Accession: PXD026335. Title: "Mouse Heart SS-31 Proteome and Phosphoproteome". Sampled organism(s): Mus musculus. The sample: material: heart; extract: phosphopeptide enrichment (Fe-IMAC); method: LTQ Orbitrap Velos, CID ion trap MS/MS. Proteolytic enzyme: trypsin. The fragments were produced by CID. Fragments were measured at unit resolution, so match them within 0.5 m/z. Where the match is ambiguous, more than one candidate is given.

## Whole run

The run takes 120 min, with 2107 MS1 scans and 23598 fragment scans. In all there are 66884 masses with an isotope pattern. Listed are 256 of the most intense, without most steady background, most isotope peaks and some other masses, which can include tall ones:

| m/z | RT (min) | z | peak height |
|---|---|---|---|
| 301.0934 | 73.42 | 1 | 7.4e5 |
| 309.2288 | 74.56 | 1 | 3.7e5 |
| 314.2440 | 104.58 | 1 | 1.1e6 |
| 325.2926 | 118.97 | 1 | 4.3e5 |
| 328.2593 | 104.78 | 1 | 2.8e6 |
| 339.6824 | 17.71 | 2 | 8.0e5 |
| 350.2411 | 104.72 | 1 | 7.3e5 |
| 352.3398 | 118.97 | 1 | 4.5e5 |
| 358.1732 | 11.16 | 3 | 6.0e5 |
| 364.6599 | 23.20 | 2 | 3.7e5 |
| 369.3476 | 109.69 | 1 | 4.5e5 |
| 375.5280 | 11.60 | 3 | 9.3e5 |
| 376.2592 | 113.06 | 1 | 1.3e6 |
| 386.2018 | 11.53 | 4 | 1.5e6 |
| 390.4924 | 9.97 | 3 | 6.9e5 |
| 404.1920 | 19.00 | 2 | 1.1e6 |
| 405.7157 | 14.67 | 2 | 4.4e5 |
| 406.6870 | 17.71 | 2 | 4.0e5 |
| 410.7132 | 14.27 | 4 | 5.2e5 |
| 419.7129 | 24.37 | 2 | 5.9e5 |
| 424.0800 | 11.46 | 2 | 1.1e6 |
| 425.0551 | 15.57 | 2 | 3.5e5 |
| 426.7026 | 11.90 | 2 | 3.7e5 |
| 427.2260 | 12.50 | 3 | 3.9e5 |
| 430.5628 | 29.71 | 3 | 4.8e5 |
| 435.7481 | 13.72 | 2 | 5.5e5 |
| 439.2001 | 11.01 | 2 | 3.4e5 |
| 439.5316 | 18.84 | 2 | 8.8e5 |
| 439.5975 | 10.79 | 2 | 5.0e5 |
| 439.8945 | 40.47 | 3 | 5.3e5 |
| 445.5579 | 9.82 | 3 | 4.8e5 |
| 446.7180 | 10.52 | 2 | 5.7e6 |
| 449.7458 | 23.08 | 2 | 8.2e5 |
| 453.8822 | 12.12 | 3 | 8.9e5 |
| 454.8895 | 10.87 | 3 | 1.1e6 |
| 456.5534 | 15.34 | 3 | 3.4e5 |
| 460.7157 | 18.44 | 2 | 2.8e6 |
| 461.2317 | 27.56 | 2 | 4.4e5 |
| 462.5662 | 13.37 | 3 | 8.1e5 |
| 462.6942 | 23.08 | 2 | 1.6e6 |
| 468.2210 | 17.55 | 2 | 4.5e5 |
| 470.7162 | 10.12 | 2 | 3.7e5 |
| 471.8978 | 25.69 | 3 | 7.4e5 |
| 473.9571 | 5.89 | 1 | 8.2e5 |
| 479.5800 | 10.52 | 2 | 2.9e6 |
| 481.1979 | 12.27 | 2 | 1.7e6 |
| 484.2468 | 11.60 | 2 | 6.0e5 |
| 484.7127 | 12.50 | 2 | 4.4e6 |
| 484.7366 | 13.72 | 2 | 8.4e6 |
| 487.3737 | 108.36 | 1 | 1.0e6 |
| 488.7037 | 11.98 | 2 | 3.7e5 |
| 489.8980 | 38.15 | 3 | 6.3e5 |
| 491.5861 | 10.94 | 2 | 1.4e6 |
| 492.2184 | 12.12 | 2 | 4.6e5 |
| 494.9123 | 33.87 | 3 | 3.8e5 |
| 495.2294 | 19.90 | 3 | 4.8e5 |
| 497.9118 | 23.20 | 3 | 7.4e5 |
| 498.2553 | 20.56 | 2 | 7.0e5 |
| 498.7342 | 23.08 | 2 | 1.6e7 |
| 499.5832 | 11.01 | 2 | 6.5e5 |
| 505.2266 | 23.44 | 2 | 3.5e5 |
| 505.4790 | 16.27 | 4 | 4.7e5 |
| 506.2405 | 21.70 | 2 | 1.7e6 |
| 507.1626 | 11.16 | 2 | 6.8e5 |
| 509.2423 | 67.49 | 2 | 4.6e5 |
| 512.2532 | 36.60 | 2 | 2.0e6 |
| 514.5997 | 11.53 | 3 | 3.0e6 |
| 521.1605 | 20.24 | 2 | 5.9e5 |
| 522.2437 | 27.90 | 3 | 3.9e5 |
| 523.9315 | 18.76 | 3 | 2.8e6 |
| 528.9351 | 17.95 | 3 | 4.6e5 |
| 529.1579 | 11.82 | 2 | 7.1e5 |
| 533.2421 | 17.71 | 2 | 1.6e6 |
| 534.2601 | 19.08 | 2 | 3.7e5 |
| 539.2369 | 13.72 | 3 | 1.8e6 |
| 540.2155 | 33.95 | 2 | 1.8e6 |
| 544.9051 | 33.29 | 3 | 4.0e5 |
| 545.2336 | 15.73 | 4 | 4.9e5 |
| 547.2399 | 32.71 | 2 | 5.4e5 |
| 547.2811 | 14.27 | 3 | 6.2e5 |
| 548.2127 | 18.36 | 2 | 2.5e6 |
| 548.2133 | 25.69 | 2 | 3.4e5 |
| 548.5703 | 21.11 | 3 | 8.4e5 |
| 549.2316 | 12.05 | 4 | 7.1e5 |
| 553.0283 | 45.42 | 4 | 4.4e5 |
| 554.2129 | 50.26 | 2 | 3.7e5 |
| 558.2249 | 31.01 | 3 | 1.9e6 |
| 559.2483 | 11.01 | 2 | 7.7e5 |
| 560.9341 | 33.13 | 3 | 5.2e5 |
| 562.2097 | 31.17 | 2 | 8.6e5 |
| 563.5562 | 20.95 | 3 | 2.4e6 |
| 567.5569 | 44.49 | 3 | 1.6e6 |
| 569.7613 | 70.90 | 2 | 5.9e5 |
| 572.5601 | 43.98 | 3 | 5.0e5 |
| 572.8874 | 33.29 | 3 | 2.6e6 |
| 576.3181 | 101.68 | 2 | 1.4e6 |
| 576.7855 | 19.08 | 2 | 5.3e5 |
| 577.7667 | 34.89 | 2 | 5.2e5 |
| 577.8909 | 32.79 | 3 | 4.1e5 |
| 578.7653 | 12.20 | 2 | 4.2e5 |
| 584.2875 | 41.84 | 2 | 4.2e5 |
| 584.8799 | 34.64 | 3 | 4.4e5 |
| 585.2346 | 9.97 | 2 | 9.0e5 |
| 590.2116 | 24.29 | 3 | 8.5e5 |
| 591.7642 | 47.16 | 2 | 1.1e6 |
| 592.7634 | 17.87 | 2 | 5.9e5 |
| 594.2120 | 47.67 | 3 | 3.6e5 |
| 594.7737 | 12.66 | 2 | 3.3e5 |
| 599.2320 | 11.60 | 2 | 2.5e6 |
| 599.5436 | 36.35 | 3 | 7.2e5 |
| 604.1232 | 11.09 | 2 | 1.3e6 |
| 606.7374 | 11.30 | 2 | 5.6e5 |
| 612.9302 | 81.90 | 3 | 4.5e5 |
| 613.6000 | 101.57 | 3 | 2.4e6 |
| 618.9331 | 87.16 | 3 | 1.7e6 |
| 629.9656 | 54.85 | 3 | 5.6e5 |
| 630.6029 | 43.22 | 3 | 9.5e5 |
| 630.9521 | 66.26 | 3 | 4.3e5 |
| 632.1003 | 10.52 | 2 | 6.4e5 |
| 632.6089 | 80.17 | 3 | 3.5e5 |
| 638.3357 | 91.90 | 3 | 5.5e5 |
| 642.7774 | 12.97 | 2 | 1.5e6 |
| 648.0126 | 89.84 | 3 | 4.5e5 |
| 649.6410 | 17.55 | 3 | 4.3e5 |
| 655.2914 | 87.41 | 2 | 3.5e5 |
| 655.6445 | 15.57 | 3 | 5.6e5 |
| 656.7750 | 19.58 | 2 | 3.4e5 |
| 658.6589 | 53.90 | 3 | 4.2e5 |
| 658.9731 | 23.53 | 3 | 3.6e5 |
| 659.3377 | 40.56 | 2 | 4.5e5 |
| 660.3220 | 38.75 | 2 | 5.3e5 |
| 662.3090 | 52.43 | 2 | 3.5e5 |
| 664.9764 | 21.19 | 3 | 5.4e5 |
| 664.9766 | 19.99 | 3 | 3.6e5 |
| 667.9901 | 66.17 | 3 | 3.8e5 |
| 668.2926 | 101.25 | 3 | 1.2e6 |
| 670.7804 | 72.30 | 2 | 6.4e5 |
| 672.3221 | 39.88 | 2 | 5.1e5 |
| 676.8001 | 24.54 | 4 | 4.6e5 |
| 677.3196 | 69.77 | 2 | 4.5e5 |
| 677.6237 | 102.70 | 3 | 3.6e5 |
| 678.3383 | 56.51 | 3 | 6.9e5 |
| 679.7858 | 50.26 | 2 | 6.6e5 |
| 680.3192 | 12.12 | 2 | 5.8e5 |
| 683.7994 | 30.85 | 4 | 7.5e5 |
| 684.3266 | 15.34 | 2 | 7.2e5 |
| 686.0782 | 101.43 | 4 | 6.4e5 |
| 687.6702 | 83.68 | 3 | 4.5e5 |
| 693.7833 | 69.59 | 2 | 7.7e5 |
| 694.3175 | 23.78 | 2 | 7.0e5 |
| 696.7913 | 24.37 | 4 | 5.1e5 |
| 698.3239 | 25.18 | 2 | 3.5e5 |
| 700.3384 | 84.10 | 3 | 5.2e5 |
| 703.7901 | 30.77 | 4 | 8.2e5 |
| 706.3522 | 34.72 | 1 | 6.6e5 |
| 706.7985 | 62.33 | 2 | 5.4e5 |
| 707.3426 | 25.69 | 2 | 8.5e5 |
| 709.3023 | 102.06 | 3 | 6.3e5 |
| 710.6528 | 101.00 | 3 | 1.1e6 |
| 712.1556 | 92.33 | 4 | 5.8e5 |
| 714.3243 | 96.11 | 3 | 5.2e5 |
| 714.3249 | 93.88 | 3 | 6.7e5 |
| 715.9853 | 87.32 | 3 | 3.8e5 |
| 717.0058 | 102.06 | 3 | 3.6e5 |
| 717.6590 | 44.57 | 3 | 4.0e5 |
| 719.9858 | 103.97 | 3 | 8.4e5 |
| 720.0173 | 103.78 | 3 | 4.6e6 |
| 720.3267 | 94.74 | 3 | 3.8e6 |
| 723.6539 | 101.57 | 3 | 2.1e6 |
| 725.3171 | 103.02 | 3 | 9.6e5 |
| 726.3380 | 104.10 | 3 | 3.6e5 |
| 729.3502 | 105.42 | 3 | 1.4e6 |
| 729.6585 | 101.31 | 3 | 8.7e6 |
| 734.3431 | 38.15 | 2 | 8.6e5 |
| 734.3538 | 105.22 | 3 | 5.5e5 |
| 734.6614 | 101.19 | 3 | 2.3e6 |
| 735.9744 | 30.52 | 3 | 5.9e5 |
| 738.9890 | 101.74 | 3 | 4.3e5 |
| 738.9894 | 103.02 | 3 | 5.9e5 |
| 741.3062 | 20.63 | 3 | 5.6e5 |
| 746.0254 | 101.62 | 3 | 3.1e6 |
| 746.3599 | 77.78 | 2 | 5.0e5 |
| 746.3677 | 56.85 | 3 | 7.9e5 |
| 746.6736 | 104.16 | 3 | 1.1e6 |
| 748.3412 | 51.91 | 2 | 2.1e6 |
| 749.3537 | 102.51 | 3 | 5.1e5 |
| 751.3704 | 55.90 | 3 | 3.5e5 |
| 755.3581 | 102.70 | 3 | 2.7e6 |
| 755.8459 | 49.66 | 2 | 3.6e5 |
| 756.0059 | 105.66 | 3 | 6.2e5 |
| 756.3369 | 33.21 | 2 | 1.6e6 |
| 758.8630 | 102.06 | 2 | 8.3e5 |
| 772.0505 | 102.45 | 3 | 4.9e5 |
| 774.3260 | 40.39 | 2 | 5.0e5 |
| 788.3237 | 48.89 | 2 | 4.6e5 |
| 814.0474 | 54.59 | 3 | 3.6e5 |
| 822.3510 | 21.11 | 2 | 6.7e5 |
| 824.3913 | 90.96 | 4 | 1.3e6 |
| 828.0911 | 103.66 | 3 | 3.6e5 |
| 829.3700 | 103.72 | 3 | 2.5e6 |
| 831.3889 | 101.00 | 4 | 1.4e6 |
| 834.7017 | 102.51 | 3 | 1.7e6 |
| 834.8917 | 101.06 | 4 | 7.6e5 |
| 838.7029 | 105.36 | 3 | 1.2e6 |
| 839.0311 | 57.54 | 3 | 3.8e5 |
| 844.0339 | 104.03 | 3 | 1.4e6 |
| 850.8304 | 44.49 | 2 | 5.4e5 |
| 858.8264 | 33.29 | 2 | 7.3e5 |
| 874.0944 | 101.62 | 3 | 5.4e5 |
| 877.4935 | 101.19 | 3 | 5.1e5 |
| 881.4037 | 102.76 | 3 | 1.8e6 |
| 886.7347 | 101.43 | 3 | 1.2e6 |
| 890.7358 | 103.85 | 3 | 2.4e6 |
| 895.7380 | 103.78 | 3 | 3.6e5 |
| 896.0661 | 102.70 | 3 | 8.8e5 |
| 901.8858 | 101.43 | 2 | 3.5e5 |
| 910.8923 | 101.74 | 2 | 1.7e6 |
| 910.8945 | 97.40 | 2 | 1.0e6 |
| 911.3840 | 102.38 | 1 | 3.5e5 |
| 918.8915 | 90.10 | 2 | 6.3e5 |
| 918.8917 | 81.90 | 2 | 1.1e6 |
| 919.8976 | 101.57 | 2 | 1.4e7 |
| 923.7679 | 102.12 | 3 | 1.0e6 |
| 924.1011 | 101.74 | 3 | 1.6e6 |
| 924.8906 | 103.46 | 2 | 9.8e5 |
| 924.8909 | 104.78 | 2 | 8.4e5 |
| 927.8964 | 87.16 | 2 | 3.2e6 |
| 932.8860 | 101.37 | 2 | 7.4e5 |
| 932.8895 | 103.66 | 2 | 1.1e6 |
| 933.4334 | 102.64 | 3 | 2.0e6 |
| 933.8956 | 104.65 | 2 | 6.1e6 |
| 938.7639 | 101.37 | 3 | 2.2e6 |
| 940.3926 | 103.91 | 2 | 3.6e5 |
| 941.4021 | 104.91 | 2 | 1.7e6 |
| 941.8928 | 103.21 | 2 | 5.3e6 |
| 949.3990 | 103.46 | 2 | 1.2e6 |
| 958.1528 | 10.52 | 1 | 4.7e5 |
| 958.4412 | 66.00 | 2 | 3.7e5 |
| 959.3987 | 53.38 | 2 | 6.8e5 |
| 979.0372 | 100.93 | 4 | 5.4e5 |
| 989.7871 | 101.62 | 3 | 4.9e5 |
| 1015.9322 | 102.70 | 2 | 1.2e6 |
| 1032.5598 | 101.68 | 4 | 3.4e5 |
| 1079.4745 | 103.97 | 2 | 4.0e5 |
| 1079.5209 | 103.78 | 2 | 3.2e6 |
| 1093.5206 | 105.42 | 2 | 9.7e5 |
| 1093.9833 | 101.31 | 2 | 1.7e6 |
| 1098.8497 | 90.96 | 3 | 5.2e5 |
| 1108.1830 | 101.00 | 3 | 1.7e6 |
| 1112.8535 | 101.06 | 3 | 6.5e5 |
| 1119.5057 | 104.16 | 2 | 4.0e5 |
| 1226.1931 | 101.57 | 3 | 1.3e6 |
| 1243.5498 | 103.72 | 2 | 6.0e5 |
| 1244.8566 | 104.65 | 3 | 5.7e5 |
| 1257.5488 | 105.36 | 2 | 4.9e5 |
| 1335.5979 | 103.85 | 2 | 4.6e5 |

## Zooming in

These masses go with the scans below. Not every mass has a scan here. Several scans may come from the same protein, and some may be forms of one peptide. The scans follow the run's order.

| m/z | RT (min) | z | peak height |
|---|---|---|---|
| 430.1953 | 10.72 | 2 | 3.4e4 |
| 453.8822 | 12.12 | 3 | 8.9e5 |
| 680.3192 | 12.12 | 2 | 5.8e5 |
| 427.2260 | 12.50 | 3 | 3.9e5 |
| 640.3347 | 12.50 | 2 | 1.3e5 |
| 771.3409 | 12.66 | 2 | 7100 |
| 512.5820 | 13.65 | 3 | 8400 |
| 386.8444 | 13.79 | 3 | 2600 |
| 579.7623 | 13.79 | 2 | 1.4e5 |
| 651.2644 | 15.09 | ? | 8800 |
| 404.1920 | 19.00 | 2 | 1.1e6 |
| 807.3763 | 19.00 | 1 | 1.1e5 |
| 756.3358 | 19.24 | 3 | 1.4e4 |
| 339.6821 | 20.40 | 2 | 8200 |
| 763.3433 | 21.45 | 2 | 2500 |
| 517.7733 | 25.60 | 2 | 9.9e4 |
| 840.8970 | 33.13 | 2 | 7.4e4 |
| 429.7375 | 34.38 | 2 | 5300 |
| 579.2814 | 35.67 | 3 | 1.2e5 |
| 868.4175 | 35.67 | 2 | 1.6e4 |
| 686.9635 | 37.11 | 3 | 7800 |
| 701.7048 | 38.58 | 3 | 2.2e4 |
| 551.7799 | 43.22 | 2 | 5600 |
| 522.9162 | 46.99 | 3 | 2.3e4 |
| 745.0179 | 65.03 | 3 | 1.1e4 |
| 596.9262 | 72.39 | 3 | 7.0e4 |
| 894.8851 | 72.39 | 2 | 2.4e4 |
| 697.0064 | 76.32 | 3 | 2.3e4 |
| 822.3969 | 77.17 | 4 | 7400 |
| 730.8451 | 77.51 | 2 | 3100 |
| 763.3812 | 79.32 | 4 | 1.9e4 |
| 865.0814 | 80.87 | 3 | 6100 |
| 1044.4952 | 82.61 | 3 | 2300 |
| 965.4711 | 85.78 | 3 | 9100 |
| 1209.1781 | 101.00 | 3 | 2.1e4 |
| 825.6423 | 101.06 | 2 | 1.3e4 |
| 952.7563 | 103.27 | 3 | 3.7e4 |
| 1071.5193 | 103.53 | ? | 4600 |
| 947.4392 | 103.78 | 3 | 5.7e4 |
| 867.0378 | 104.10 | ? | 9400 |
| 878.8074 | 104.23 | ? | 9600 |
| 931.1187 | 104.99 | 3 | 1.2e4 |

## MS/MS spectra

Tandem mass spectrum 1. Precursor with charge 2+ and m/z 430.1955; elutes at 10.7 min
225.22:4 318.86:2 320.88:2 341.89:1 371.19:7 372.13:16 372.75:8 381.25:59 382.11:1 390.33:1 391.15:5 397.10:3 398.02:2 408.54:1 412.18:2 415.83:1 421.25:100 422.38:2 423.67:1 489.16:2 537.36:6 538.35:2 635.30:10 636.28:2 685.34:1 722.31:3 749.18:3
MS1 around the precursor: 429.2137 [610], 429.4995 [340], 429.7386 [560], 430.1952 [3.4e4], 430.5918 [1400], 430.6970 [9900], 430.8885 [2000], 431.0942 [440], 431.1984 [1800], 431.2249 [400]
Proposed sequence: HSPS(+79.97)PVR [98%]
Ions assigned:
  225.22 b2
  371.19 y3
  381.25 precursor-H3PO4++
  391.15 b4-H3PO4
  421.25 precursor-H2O++
  537.36 y5-H3PO4
  635.30 y5
  636.28 y5 M+1
  722.31 y6

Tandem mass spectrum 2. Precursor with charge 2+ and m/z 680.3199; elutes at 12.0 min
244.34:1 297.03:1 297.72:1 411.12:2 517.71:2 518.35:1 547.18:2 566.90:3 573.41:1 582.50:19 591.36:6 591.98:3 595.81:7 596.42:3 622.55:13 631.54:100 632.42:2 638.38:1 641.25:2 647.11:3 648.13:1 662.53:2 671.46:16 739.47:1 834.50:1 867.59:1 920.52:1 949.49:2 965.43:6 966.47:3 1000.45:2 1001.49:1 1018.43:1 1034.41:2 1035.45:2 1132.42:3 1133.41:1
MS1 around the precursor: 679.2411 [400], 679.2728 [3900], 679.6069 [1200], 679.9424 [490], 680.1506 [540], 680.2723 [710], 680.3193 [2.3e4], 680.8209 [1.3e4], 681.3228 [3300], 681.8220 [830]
Proposed sequence: VKS(+79.97)PETVKS(+79.97)PK [99%]
Ions assigned:
  297.03 b3-H3PO4
  517.71 y9-H3PO4++
  566.90 y9++
  622.55 y10-NH3++
  631.54 precursor-H3PO4++
  671.46 precursor-H2O++
  867.59 y8-H3PO4
  949.49 b8
  965.43 y8
  966.47 y8 M+1
  1018.43 b9-H3PO4
  1034.41 y9-H3PO4
  1035.45 y9-H3PO4 M+1
  1132.42 y9
  1133.41 y9 M+1

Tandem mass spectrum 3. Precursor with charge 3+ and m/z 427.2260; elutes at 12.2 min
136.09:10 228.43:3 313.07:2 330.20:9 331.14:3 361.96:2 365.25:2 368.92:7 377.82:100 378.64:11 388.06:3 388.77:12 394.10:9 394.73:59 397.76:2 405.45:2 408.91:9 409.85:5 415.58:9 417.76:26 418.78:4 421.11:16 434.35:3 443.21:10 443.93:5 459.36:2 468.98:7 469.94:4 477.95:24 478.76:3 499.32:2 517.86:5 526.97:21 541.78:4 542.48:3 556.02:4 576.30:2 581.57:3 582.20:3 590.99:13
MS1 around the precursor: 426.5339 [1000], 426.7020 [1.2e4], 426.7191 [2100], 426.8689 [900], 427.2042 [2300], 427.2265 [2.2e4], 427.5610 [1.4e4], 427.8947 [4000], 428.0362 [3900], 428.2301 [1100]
Proposed sequence: VKS(+79.97)PETVKSPK [99%]
Ions assigned:
  330.20 y6++
  443.21 y8++
  459.36 y4
  477.95 y9-H3PO4++
  526.97 y9++
  541.78 y10-H3PO4++
  590.99 y10++

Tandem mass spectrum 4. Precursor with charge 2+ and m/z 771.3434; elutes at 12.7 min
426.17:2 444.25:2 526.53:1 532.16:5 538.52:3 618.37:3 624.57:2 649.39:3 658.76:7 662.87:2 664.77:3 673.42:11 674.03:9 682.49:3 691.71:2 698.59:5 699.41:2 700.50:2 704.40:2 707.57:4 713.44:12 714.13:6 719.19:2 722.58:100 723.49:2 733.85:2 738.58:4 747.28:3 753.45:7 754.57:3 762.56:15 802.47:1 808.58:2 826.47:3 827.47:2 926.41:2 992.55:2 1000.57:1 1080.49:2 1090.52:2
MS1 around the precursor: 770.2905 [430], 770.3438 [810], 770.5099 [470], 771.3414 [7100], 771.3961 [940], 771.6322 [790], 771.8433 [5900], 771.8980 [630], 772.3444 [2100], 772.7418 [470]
Proposed sequence: KRS(+79.97)PS(+79.97)PSPTPEAK [60%]; KRS(+79.97)PSPS(+79.97)PTPEAK [20%]; KRS(+79.97)PSPSPT(+79.97)PEAK [15%]
Ions assigned, taking the likeliest candidate:
  426.17 y4-H2O
  444.25 y4
  532.16 b4-NH3
  618.37 b5-H3PO4
  649.39 b12-H3PO4++
  707.57 y12++
  722.58 precursor-H3PO4++
  762.56 precursor-H2O++
  802.47 b7-H3PO4
  826.47 y8
  827.47 y8 M+1
  992.55 y10-H3PO4
  1000.57 b9-H3PO4
  1080.49 b9-H2O

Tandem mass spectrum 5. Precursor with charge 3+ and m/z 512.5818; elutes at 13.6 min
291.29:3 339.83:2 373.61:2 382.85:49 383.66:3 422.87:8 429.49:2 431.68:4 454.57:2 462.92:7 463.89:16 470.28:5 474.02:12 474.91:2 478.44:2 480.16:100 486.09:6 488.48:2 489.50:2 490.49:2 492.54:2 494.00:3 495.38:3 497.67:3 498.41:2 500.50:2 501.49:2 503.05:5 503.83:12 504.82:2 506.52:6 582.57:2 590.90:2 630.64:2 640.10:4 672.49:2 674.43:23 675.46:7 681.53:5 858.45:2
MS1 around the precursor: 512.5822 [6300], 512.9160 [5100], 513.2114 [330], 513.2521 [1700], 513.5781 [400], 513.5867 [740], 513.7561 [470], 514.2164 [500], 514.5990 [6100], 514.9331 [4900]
Proposed sequence: TRPRS(+79.97)PSPVSSER [75%]; TRPRSPS(+79.97)PVSSER [10%]; T(+79.97)RPRSPSPVSSER [5%]
Ions assigned, taking the likeliest candidate:
  382.85 b7-H3PO4++ or b10+++
  480.16 precursor-H3PO4+++
  590.90 y11-H3PO4++
  674.43 y6
  675.46 y6 M+1
  681.53 b12++
  858.45 y8

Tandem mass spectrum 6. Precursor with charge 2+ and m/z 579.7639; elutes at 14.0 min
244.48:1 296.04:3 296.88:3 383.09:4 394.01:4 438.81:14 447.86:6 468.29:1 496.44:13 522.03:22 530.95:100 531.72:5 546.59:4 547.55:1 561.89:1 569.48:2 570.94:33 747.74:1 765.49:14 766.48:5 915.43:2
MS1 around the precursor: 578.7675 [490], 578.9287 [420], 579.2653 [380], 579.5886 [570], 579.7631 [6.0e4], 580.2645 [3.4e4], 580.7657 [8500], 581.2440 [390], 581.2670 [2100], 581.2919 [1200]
Proposed sequence: S(+79.97)PEPVTSHPK [99%]
Ions assigned:
  296.04 b3-H3PO4
  394.01 b3
  438.81 y8-H2O++
  447.86 y8++
  468.29 y4
  496.44 y9++
  530.95 precursor-H3PO4++
  569.48 y5
  570.94 precursor-H2O++
  765.49 y7
  766.48 y7 M+1
  915.43 b8

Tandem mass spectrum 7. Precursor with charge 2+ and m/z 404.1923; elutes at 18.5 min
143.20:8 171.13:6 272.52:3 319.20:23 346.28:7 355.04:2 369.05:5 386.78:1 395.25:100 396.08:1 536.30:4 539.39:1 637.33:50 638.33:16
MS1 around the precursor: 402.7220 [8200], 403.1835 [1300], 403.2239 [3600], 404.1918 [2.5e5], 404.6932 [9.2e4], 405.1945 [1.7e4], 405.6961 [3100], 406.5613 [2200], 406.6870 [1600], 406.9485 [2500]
Proposed sequence: AVTS(+79.97)PPR [90%]; AVT(+79.97)SPPR [10%]
Ions assigned, taking the likeliest candidate:
  143.20 a2
  171.13 b2
  319.20 y5++
  395.25 precursor-H2O++
  539.39 y5-H3PO4
  637.33 y5

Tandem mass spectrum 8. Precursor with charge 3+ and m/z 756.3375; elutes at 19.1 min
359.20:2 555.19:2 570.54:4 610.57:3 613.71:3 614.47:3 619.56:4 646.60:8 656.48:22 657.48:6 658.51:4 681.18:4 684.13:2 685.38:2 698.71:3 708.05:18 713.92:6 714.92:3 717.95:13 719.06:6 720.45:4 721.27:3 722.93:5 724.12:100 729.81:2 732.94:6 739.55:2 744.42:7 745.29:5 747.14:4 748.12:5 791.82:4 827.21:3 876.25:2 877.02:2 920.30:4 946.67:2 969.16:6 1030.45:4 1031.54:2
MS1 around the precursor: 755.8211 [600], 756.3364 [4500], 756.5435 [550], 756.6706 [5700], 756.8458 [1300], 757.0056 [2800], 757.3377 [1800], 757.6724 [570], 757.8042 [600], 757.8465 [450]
Proposed sequence: AGSDGEANKAEERES(+79.97)PTVSPR [95%]
Ions assigned:
  359.20 y3
  656.48 y6
  657.48 y6 M+1
  708.05 y19-H2O+++ or y19-NH3+++
  722.93 b14++
  724.12 precursor-H3PO4+++
  969.16 y17++
  1030.45 b11
  1031.54 b11 M+1

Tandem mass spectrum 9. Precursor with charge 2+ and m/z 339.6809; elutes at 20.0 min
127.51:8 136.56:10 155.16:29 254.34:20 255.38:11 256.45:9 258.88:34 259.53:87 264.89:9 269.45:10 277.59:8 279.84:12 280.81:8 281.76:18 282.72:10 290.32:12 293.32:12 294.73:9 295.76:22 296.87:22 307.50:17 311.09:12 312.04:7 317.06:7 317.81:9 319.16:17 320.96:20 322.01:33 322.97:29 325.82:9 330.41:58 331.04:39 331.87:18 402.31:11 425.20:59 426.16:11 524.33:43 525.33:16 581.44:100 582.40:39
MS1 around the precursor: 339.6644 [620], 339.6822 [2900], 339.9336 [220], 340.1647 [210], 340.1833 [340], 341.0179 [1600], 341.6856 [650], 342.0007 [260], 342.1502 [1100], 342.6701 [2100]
Proposed sequence: not identified

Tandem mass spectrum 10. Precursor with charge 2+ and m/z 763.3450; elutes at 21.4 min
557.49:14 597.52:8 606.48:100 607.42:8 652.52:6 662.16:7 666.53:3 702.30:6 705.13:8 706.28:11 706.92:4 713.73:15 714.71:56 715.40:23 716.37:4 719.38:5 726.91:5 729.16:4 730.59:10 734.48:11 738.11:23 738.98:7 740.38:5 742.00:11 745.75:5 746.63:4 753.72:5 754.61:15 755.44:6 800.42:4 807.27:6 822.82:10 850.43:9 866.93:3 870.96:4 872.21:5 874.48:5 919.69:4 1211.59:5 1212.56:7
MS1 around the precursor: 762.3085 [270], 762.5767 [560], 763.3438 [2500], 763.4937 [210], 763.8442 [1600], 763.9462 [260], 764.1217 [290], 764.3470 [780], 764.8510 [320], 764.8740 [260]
Proposed sequence: NAEPPS(+79.97)PTPAAHTR [75%]
Ions assigned:
  557.49 y11-H3PO4++
  597.52 y11-H2O++
  606.48 y11++
  652.52 y6
  706.28 y13++
  714.71 precursor-H3PO4++
  753.72 y7
  754.61 precursor-H2O++
  850.43 y8
  874.48 b8
  919.69 y9-H3PO4
  1211.59 y11

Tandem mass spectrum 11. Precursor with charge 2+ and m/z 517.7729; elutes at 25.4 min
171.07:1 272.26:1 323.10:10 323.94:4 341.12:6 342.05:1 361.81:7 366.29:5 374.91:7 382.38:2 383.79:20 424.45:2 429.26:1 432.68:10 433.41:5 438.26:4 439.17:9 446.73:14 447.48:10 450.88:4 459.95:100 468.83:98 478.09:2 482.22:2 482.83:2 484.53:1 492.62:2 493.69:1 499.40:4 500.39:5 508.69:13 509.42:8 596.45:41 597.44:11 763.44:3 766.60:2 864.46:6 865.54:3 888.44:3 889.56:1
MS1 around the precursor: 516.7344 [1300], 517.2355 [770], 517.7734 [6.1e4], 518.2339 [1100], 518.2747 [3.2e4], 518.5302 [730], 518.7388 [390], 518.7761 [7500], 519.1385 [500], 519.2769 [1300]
Proposed sequence: AVTS(+79.97)PPRVK [98%]
Ions assigned:
  272.26 b3
  341.12 b4-H3PO4
  383.79 y7-H3PO4++
  432.68 y7++
  438.26 b5-H3PO4
  439.17 b4
  468.83 precursor-H3PO4++
  499.40 y4
  508.69 precursor-H2O++
  596.45 y5
  597.44 y5 M+1
  763.44 y6
  766.60 y7-H3PO4
  864.46 y7
  888.44 b8
  889.56 b8 M+1

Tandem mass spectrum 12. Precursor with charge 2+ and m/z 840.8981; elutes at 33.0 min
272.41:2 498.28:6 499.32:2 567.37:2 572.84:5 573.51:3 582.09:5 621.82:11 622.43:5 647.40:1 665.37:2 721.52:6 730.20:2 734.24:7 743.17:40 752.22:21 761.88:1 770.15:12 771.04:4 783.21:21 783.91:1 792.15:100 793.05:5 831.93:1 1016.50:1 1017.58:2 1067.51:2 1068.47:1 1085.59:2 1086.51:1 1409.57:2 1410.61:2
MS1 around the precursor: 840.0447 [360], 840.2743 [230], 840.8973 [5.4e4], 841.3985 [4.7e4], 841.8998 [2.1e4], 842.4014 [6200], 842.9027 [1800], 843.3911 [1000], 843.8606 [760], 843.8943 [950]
Proposed sequence: AVTS(+79.97)PPRVKS(+79.97)PEPR [80%]; AVT(+79.97)SPPRVKS(+79.97)PEPR [15%]
Ions assigned, taking the likeliest candidate:
  498.28 y4
  499.32 y4 M+1
  567.37 y5-H3PO4
  572.84 y10-H3PO4++
  621.82 y10++
  665.37 y5
  792.15 precursor-H3PO4++
  1016.50 b9
  1085.59 b10-H3PO4
  1086.51 b10-H3PO4 M+1

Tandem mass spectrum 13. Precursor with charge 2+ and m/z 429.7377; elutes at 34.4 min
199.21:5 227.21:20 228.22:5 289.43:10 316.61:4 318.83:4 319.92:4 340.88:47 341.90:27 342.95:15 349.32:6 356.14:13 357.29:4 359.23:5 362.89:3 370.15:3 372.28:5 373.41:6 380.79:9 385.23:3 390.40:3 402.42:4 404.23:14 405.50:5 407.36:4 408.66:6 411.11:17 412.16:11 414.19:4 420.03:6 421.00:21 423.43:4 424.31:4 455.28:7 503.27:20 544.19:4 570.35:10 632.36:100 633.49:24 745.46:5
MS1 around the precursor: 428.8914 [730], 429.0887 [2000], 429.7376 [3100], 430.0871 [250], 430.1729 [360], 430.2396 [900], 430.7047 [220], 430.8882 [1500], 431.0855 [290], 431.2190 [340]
Proposed sequence: LLEVDNR [85%]
Ions assigned:
  199.21 a2
  227.21 b2
  356.14 b3
  357.29 b3 M+1
  373.41 y6++
  404.23 y3
  421.00 precursor-H2O++
  455.28 b4
  503.27 y4
  570.35 b5
  632.36 y5
  633.49 y5 M+1
  745.46 y6

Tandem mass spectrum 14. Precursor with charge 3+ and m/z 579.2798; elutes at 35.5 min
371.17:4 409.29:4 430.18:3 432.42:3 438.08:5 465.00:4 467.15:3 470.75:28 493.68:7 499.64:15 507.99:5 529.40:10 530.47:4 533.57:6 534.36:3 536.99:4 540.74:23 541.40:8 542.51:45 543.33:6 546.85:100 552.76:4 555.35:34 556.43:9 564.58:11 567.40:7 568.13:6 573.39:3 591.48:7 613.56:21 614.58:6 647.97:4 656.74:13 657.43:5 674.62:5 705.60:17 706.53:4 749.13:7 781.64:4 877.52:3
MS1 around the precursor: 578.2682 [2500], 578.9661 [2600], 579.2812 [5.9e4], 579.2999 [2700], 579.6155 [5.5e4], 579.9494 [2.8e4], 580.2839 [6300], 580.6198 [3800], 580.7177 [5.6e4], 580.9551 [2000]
Proposed sequence: (-17.03)-QQSPSPIRHS(+79.97)PSPVR [95%]
Ions assigned:
  371.17 y3
  470.75 y12+++
  542.51 b10-H3PO4++ or y14+++
  546.85 precursor-H3PO4+++
  555.35 y5
  556.43 y5 M+1
  564.58 y10-H3PO4++ or y9++
  613.56 y10++
  656.74 y11++ or y12-H3PO4++
  705.60 y12++
  877.52 b8

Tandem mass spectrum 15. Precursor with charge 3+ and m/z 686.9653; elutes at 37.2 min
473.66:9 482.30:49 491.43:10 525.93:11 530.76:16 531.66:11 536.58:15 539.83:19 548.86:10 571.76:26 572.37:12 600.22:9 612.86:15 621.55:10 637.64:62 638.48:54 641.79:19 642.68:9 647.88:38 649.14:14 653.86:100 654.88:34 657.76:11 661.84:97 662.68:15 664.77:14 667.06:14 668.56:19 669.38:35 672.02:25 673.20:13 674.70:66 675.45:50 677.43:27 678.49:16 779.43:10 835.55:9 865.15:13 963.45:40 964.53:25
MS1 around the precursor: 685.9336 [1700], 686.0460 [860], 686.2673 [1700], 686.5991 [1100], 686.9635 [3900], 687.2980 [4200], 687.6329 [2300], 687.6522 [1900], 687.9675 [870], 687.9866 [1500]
Proposed sequence: NRS(+79.97)PNGESSSPDSGYLSPK [75%]; NRSPNGES(+79.97)SSPDSGYLSPK [5%]; NRSPNGESSS(+79.97)PDSGYLSPK [5%]
Ions assigned, taking the likeliest candidate:
  482.30 y9++
  525.93 y10++
  539.83 b10-H2O++
  548.86 b10++
  612.86 y12++
  649.14 b5 or y18+++
  677.43 y13++
  865.15 b16++
  963.45 y9
  964.53 y9 M+1

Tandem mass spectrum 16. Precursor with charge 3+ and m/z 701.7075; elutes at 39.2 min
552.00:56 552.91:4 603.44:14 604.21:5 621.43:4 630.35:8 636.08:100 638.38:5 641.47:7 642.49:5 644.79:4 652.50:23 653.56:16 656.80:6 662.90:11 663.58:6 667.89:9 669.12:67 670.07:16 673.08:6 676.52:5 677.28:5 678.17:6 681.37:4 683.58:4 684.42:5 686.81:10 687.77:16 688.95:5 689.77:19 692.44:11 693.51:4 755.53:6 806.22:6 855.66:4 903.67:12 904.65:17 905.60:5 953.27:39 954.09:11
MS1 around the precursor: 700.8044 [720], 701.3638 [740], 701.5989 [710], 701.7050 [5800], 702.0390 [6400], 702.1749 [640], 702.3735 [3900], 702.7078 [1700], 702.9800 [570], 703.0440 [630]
Proposed sequence: TPPPTT(+79.97)PKTPPPVAPKPGSR [40%]; TPPPTTPKT(+79.97)PPPVAPKPGSR [30%]; TPPPTTPKTPPPVAPKPGS(+79.97)R [10%]; TPPPT(+79.97)TPKTPPPVAPKPGSR [10%]
Ions assigned, taking the likeliest candidate:
  552.00 y11++
  636.08 y18+++
  641.47 y6
  669.12 precursor-H3PO4+++
  904.65 y17++
  953.27 y18++

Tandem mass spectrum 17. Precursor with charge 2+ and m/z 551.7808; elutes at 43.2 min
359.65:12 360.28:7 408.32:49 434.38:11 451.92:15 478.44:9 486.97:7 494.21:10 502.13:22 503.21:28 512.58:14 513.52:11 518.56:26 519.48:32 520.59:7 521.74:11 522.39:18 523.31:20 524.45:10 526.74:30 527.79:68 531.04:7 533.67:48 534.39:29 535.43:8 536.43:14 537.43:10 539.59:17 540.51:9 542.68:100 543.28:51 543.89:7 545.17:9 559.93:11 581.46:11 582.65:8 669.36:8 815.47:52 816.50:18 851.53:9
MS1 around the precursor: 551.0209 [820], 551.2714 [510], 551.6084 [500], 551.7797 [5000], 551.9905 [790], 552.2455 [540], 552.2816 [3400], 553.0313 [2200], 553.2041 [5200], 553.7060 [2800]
Proposed sequence: (+27.99)-TASPHFTVSK [90%]
Ions assigned:
  408.32 y7++
  434.38 y4
  451.92 y8++
  522.39 b5
  542.68 precursor-H2O++
  581.46 y5
  669.36 b6
  815.47 y7
  816.50 y7 M+1
  851.53 b8-H2O

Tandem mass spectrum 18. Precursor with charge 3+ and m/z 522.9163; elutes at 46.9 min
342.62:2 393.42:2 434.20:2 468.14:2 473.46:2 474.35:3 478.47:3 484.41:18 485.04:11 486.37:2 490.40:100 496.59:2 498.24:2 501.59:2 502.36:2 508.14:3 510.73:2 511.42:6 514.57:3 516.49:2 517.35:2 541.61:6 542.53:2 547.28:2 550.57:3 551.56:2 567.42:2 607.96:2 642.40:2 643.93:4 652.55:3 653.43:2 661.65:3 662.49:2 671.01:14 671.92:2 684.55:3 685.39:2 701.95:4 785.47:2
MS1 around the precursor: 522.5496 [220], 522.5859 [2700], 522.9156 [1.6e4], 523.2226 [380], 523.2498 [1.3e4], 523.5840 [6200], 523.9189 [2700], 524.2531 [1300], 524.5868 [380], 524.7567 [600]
Proposed sequence: KGS(+79.97)DQWTHISTVK [98%]
Ions assigned:
  434.20 y4
  468.14 b4
  490.40 precursor-H3PO4+++
  498.24 b5-H3PO4
  510.73 b8++
  607.96 y10++
  671.01 y12-H3PO4++

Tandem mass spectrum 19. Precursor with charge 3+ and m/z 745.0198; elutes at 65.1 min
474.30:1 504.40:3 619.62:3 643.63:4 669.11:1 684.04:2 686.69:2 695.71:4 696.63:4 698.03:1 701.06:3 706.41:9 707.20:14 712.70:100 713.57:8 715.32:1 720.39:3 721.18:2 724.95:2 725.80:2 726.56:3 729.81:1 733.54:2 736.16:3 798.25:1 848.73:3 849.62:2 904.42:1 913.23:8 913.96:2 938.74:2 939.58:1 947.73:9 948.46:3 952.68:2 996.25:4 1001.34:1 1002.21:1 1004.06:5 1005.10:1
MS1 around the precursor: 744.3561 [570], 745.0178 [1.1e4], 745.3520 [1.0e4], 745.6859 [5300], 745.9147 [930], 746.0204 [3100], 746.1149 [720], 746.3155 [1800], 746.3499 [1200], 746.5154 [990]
Proposed sequence: KLS(+79.97)ETVEETEGNSFKLEGR [90%]; KLSET(+79.97)VEETEGNSFKLEGR [10%]
Ions assigned, taking the likeliest candidate:
  504.40 y9++
  712.70 precursor-H3PO4+++
  720.39 b6-H2O
  848.73 y15++
  913.23 y16++
  947.73 y17-H3PO4++
  1004.06 y18-H3PO4++

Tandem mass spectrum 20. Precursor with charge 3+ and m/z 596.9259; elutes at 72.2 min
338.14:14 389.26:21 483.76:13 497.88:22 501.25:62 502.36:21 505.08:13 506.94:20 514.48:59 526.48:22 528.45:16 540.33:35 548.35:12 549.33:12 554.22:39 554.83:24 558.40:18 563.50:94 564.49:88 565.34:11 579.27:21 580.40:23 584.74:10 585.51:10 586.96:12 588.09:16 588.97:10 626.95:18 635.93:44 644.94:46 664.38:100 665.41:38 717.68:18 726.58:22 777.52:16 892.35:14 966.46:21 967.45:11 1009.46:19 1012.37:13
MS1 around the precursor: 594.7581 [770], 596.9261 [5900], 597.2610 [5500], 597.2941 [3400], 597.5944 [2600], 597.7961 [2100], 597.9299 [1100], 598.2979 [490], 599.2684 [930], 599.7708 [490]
Proposed sequence: RTPS(+79.97)PDYDLYYYR [85%]; RT(+79.97)PSPDYDLYYYR [15%]
Ions assigned, taking the likeliest candidate:
  338.14 y2
  389.26 y5++
  497.88 b8-H2O++
  501.25 y3
  502.36 y3 M+1
  506.94 b8++
  514.48 b9-H3PO4++
  528.45 y7++
  563.50 b9++
  635.93 b10-H2O++
  644.94 b10++
  664.38 y4
  665.41 y4 M+1
  726.58 b11++
  777.52 y5
  892.35 y6
  1012.37 b8

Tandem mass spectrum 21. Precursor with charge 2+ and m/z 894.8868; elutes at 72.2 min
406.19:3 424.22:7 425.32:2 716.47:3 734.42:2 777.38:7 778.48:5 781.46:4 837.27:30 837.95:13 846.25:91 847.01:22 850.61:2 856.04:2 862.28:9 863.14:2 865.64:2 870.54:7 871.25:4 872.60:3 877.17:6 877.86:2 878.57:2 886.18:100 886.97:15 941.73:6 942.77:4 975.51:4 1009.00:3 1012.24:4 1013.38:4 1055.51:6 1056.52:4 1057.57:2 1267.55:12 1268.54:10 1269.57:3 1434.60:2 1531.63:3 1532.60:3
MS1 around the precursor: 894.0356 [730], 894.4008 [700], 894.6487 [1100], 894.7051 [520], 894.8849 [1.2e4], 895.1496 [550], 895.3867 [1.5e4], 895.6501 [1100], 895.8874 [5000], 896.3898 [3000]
Proposed sequence: RTPS(+79.97)PDYDLYYYR [85%]
Ions assigned:
  424.22 b4-H3PO4
  425.32 b4-H3PO4 M+1
  734.42 b6
  777.38 y5
  846.25 precursor-H3PO4++
  886.18 precursor-H2O++
  1012.24 b8
  1055.51 y7
  1056.52 y7 M+1
  1267.55 y9
  1268.54 y9 M+1
  1531.63 y11
  1532.60 y11 M+1

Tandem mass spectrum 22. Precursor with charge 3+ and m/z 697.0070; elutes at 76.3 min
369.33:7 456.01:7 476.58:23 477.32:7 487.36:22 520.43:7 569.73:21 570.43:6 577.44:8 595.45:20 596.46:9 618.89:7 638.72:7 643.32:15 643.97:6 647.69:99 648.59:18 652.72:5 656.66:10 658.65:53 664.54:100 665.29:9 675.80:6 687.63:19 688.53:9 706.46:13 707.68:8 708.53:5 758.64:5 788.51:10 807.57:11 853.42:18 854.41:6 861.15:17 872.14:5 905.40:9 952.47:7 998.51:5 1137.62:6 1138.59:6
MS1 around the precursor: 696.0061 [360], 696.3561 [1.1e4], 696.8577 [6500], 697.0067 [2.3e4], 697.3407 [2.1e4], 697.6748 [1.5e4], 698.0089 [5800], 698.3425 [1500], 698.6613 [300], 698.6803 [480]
Proposed sequence: LVRPLYS(+79.97)VEVM(+15.99)ETETAR [98%]
Ions assigned:
  369.33 b3
  456.01 b8-H3PO4++
  520.43 b9-H3PO4++
  569.73 b9++ or b10-H3PO4++
  577.44 y5
  618.89 b10++
  643.32 b11-H3PO4++
  664.54 precursor-H3PO4+++
  706.46 y6
  758.64 b13-H3PO4++
  807.57 b13++
  853.42 y7
  854.41 y7 M+1
  861.15 y14++
  872.14 b14++
  952.47 y8
  1137.62 b9

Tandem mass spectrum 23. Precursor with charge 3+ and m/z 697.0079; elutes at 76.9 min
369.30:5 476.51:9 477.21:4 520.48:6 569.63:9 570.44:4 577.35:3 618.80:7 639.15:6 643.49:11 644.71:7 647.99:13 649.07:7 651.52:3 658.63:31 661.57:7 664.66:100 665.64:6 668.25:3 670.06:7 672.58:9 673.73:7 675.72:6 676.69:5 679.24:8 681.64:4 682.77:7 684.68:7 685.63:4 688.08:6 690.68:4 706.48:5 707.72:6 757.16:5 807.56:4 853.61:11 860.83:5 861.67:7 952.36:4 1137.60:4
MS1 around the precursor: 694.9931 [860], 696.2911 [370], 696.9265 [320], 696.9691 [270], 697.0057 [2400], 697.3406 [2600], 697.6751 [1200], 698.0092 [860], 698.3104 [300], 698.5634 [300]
Same precursor as scan 22. Recurring here: that scan's b9, b10++, b13++, y5, y6, y7, y8 and y14++.
Proposed sequence: LVRPLYS(+79.97)VEVM(+15.99)ETETAR [85%]; LVRPLY(+79.97)SVEVM(+15.99)ETETAR [5%]
Ions assigned, taking the likeliest candidate:
  369.30 b3
  476.51 y8++ or y4
  520.48 b9-H3PO4++
  569.63 b9++
  577.35 y5
  618.80 b10++
  643.49 b11-H3PO4++
  664.66 precursor-H3PO4+++
  706.48 y6
  807.56 b13++
  853.61 y7
  860.83 y14++
  952.36 y8
  1137.60 b9

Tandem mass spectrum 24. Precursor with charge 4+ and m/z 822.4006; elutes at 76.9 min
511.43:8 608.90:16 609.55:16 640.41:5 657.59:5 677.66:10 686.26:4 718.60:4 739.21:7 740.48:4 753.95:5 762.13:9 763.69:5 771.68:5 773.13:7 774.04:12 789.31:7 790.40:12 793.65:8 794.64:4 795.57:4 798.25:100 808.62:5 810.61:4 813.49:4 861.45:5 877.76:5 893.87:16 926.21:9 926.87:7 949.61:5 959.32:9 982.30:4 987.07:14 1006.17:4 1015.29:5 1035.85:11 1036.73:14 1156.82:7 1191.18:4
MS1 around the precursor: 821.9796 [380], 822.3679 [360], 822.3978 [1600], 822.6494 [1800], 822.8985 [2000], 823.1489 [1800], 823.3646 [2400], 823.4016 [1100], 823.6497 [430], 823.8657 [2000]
Proposed sequence: RRGPARPSLPGAPPDEVYLS(+79.97)DS(+79.97)PAEPAPVK [80%]; RRGPARPSLPGAPPDEVY(+79.97)LSDS(+79.97)PAEPAPVK [10%]
Ions assigned, taking the likeliest candidate:
  511.43 y5
  608.90 b12++
  640.41 y6
  657.59 b13++
  677.66 b19+++
  718.60 y13-H3PO4++
  790.40 y8-H2O
  798.25 precursor-H3PO4++++
  808.62 y8
  861.45 b8-NH3
  926.21 b25+++ or b26-H3PO4+++
  959.32 b18++
  1035.85 y18++
  1191.18 b22-H3PO4++

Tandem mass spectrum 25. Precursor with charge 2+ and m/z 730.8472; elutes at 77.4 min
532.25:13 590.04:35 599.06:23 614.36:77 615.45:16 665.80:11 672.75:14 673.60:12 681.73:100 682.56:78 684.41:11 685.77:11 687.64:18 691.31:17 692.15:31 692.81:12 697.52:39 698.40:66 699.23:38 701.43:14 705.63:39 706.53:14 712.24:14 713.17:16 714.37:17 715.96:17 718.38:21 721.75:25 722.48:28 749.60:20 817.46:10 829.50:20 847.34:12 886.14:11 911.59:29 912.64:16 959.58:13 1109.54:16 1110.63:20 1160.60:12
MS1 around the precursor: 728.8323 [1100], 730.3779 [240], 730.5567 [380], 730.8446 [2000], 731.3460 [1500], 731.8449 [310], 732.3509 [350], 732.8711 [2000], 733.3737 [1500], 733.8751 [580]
Proposed sequence: SPS(+79.97)PTPSLPPSWK [50%]; S(+79.97)PSPTPSLPPSWK [35%]
Ions assigned, taking the likeliest candidate:
  532.25 b5-H2O
  590.04 y11-H3PO4++
  614.36 y5
  615.45 y5 M+1
  681.73 precursor-H3PO4++
  687.64 y12++
  721.75 precursor-H2O++
  829.50 b8-H2O
  847.34 b8
  911.59 y8
  912.64 y8 M+1
  1109.54 y10
  1110.63 b11-H2O

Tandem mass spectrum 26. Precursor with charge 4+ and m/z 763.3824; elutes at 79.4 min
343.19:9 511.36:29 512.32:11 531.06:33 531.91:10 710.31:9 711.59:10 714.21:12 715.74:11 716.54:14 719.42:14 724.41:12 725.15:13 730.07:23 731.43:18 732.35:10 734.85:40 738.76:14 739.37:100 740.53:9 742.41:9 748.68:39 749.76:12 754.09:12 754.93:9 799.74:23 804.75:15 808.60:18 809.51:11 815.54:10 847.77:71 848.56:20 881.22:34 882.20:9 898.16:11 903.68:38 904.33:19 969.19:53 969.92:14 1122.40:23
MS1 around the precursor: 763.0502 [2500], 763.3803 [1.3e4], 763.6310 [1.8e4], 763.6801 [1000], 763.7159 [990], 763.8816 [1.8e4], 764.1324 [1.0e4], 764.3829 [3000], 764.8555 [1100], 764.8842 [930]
Proposed sequence: RGPARPSLPGAPPDEVYLSDS(+79.97)PAEPAPVK [65%]; RGPARPSLPGAPPDEVYLS(+79.97)DSPAEPAPVK [20%]
Ions assigned, taking the likeliest candidate:
  343.19 y3
  511.36 y5
  512.32 y5 M+1
  531.06 b11++
  711.59 y7
  739.37 precursor-H3PO4++++
  748.68 b21+++
  799.74 b16++
  808.60 y8
  809.51 y8 M+1
  847.77 b24+++
  881.22 b17++
  903.68 b26+++
  969.19 b28+++
  1122.40 b21++

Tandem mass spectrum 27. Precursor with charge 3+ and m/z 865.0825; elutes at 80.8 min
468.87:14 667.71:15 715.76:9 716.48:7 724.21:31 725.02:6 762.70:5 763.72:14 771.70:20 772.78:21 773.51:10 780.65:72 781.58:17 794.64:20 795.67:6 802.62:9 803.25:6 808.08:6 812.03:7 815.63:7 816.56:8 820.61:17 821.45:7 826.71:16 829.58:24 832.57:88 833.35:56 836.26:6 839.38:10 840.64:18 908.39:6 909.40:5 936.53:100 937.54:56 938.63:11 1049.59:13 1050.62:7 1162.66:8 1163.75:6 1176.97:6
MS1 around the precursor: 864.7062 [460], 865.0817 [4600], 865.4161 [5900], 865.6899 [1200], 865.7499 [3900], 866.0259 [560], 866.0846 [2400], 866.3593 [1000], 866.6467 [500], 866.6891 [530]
Proposed sequence: TSHQQEAGS(+79.97)PSLQLLPSIEEHPK [40%]; TS(+79.97)HQQEAGSPSLQLLPSIEEHPK [10%]
Ions assigned, taking the likeliest candidate:
  468.87 y8++ or y12+++
  667.71 b13-H3PO4++
  716.48 b13++
  724.21 b14-H3PO4++ or y20-H3PO4+++
  772.78 b14++
  780.65 b15-H3PO4++
  794.64 y14++
  802.62 y21+++
  820.61 b15-H2O++
  829.58 b15++
  832.57 precursor-H3PO4+++
  839.38 b8 or y7
  908.39 b9-H3PO4
  936.53 y8
  937.54 y8 M+1
  1049.59 y9
  1050.62 y9 M+1
  1162.66 y10
  1163.75 y10 M+1

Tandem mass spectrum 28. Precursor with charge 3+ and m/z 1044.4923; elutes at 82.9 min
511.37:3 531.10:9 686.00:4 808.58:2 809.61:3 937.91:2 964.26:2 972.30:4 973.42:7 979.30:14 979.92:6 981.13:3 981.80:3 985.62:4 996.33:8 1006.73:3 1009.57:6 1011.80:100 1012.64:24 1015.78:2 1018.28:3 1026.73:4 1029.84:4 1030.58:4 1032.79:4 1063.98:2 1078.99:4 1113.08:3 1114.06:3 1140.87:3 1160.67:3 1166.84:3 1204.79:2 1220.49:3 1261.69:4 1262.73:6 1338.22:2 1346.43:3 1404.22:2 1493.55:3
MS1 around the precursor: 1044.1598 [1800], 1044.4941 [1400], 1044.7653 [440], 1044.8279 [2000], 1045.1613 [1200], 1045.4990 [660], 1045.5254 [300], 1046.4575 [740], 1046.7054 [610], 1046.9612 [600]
Proposed sequence: RGPARPSLPGAPPDEVYLS(+79.97)DS(+79.97)PAEPAPVK picked at isotope +1 [45%]; RGPARPS(+79.97)LPGAPPDEVYLSDS(+79.97)PAEPAPVK picked at isotope +1 [20%]
Ions assigned, taking the likeliest candidate:
  511.37 y5
  531.10 b11++
  972.30 b19-H3PO4++
  979.30 y17-NH3++
  1011.80 precursor-H3PO4+++
  1029.84 b20-H3PO4++
  1113.08 b21-H3PO4++
  1261.69 b24-H3PO4++

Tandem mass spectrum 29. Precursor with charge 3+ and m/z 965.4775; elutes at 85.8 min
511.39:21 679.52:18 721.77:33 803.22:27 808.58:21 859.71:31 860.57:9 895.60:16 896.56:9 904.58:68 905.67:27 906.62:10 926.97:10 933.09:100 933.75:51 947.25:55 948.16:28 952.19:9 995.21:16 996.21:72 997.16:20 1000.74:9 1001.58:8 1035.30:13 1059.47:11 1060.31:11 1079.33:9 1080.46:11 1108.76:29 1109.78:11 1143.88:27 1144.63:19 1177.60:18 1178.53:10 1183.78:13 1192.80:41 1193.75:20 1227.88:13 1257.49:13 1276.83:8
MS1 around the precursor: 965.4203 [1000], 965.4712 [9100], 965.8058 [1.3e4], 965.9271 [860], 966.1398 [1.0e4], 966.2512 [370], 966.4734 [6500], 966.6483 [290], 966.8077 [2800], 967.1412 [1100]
Proposed sequence: GPARPSLPGAPPDEVYLSDS(+79.97)PAEPAPVK [45%]; GPARPSLPGAPPDEVYLS(+79.97)DSPAEPAPVK [40%]
Ions assigned, taking the likeliest candidate:
  511.39 y5
  679.52 b7
  721.77 b15++
  803.22 b16++
  808.58 y8
  859.71 b17++
  904.58 b10
  905.67 b10 M+1
  933.09 precursor-H3PO4+++
  947.25 y18-H3PO4++ or y17++
  995.21 b20-H3PO4++
  996.21 y18++
  1060.31 y20++
  1079.33 b22-H3PO4++
  1108.76 y21++
  1143.88 b23-H3PO4++
  1177.60 y11
  1178.53 y11 M+1
  1183.78 b23-H2O++
  1192.80 b23++
  1227.88 b25-H3PO4++
  1257.49 y24++
  1276.83 b25++

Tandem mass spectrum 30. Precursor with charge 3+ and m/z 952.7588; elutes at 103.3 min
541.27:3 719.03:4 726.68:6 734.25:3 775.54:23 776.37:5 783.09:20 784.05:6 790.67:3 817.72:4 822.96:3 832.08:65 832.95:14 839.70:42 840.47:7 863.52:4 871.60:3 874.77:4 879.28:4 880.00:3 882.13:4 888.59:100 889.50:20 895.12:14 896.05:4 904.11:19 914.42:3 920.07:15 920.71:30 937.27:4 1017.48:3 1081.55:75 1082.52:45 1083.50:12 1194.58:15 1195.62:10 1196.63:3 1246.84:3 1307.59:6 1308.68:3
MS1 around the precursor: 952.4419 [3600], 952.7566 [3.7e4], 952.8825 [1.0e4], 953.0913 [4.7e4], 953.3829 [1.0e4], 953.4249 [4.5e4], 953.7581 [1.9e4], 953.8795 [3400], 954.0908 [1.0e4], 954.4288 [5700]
Proposed sequence: RRS(+79.97)LGDMS(+79.97)DEELLLPIDDYLAM(+15.99)K [99%]
Ions assigned:
  719.03 b11++
  726.68 b12-H3PO4++
  775.54 y13++ or b12++
  783.09 b13-H3PO4++
  832.08 b13++
  839.70 b14-H3PO4++ or y14++
  888.59 b14++
  904.11 b22+++
  920.07 precursor-H3PO4+++
  1081.55 y9
  1082.52 y9 M+1
  1194.58 y10
  1195.62 y10 M+1
  1246.84 b20++

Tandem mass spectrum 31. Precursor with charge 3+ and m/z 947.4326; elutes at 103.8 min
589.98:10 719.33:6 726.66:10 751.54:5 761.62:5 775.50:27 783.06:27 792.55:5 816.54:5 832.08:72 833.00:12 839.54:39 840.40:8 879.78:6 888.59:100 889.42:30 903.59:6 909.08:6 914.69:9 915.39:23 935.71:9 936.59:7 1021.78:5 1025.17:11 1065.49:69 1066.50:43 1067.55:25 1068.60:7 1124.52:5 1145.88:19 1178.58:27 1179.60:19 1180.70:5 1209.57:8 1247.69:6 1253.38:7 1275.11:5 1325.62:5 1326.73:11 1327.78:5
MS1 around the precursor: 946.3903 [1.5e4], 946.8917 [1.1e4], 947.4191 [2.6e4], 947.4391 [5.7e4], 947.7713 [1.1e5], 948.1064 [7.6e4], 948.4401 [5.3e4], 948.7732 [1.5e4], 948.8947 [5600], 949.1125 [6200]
Compared with scan 30, the neutral mass is about 15.98 Da lighter. The peaks in common include scan 30's b14++. Shifted by that mass: that scan's y9 to 1065.49, y10 to 1178.58.
Proposed sequence: RRS(+79.97)LGDMS(+79.97)DEELLLPIDDYLAMK [90%]
Ions assigned:
  589.98 b9++ or y10++
  726.66 b12-H3PO4++
  775.50 b12++
  783.06 b13-H3PO4++
  832.08 y14++ or b13++
  839.54 b14-H3PO4++
  888.59 b14++
  914.69 precursor-H3PO4+++
  1065.49 y9
  1066.50 y9 M+1
  1124.52 y19++
  1178.58 y10
  1179.60 y10 M+1
  1209.57 b10-H3PO4

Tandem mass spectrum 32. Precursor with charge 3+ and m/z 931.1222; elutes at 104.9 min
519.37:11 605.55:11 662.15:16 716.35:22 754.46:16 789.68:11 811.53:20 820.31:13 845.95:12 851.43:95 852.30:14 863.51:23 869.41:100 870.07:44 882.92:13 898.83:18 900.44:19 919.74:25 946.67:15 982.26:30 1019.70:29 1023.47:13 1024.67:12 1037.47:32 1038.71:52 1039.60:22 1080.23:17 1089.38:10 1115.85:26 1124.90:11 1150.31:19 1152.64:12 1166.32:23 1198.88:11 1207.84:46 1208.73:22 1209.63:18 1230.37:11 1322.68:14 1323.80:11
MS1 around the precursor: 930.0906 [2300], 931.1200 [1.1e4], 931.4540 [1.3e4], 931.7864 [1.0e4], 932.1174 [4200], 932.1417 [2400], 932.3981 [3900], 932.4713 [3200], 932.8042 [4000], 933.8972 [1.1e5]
Proposed sequence: GYIVEMQEEGTTDWKPVNEPDKLL [75%]
Ions assigned:
  811.53 b14-H2O++ or y7-NH3
  820.31 b14++ or y21+++
  982.26 b17++
  1115.85 y19++
  1152.64 y10 or b20++

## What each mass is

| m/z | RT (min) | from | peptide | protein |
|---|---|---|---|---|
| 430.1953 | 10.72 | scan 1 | HSPS(+79.97)PVR | Ttn |
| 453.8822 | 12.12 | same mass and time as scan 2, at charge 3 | VKS(+79.97)PETVKS(+79.97)PK | Ttn |
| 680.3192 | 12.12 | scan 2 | VKS(+79.97)PETVKS(+79.97)PK | Ttn |
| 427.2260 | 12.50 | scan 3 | VKS(+79.97)PETVKSPK | Ttn |
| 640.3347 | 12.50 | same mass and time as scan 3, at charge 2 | VKS(+79.97)PETVKSPK | Ttn |
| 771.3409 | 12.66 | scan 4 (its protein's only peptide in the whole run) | KRS(+79.97)PS(+79.97)PSPTPEAK (site uncertain) | Smarcc2 (rests on one peptide) |
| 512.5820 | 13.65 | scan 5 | TRPRS(+79.97)PSPVSSER (site uncertain) | Ttn |
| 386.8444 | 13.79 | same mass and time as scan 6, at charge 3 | S(+79.97)PEPVTSHPK | Ttn |
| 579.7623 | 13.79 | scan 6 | S(+79.97)PEPVTSHPK | Ttn |
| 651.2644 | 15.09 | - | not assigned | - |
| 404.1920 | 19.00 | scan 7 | AVTS(+79.97)PPR (site uncertain) | Ttn |
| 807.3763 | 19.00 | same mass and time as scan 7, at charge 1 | AVTS(+79.97)PPR (site uncertain) | Ttn |
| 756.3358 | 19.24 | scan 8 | AGSDGEANKAEERES(+79.97)PTVSPR | Alpk3 |
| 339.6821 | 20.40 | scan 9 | not assigned | - |
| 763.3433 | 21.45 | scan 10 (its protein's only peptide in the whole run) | NAEPPS(+79.97)PTPAAHTR (uncertain) | Adcy6, if the peptide is right (rests on one peptide) |
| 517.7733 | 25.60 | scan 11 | AVTS(+79.97)PPRVK | Ttn |
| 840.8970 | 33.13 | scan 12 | AVTS(+79.97)PPRVKS(+79.97)PEPR (site uncertain) | Ttn |
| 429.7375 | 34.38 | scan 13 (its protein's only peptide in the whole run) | LLEVDNR | Mtco2 (rests on one peptide) |
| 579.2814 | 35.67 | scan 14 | (-17.03)-QQSPSPIRHS(+79.97)PSPVR | Ttn |
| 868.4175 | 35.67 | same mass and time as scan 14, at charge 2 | (-17.03)-QQSPSPIRHS(+79.97)PSPVR | Ttn |
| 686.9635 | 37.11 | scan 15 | NRS(+79.97)PNGESSSPDSGYLSPK (site uncertain) | Palld |
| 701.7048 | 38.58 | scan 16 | TPPPTT(+79.97)PKTPPPVAPKPGSR (site uncertain) | Synpo2l |
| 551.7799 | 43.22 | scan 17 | (+27.99)-TASPHFTVSK | Ttn |
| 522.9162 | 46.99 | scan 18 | KGS(+79.97)DQWTHISTVK | Ttn |
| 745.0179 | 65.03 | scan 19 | KLS(+79.97)ETVEETEGNSFKLEGR (site uncertain) | Ttn |
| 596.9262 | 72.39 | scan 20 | RTPS(+79.97)PDYDLYYYR (site uncertain) | Ttn |
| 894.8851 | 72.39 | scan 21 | RTPS(+79.97)PDYDLYYYR | Ttn |
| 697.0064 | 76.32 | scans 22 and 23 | LVRPLYS(+79.97)VEVM(+15.99)ETETAR | Ttn |
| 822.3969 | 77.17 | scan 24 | RRGPARPSLPGAPPDEVYLS(+79.97)DS(+79.97)PAEPAPVK (site uncertain) | Synpo2l |
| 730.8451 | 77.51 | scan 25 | SPS(+79.97)PTPSLPPSWK (site uncertain) | Synpo2l |
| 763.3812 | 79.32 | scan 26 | RGPARPSLPGAPPDEVYLSDS(+79.97)PAEPAPVK (site uncertain) | Synpo2l |
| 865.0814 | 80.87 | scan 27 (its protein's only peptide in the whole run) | TSHQQEAGS(+79.97)PSLQLLPSIEEHPK (only a guess) | Mybphl, if the peptide is right (rests on one peptide) |
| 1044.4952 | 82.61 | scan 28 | RGPARPSLPGAPPDEVYLS(+79.97)DS(+79.97)PAEPAPVK picked at isotope +1 (only a guess) | Synpo2l, if the peptide is right |
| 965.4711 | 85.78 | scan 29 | GPARPSLPGAPPDEVYLSDS(+79.97)PAEPAPVK (site uncertain) | Synpo2l |
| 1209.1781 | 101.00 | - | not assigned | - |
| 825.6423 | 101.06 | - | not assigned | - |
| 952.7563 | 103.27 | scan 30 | RRS(+79.97)LGDMS(+79.97)DEELLLPIDDYLAM(+15.99)K | Ttn |
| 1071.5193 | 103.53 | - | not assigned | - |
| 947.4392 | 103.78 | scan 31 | RRS(+79.97)LGDMS(+79.97)DEELLLPIDDYLAMK | Ttn |
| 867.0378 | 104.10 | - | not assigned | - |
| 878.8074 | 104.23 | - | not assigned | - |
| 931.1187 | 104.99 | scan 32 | GYIVEMQEEGTTDWKPVNEPDKLL (uncertain) | Ttn, if the peptide is right |

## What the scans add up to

- Scans 1, 2, 3, 5, 6, 7, 11, 12, 14, 17, 18, 19, 20, 21, 22, 23, 30 and 31: 14 peptides of Titin (Ttn, A2ASS6). These scans cover residues 279-293, 812-821, 9142-9160, 13898-13914, 22795-22807, 33858-33870, 33873-33895, 34103-34115, 34448-34472 and 34476-34485 of its 35213 residues. Scan 32 may belong here too.
- Scans 16, 24, 25, 26 and 29: 5 peptides of Synaptopodin 2-like protein (Synpo2l, Q8BWB1). These scans cover residues 156-185, 710-729 and 787-799 of its 975 residues. Scan 28 may belong here too.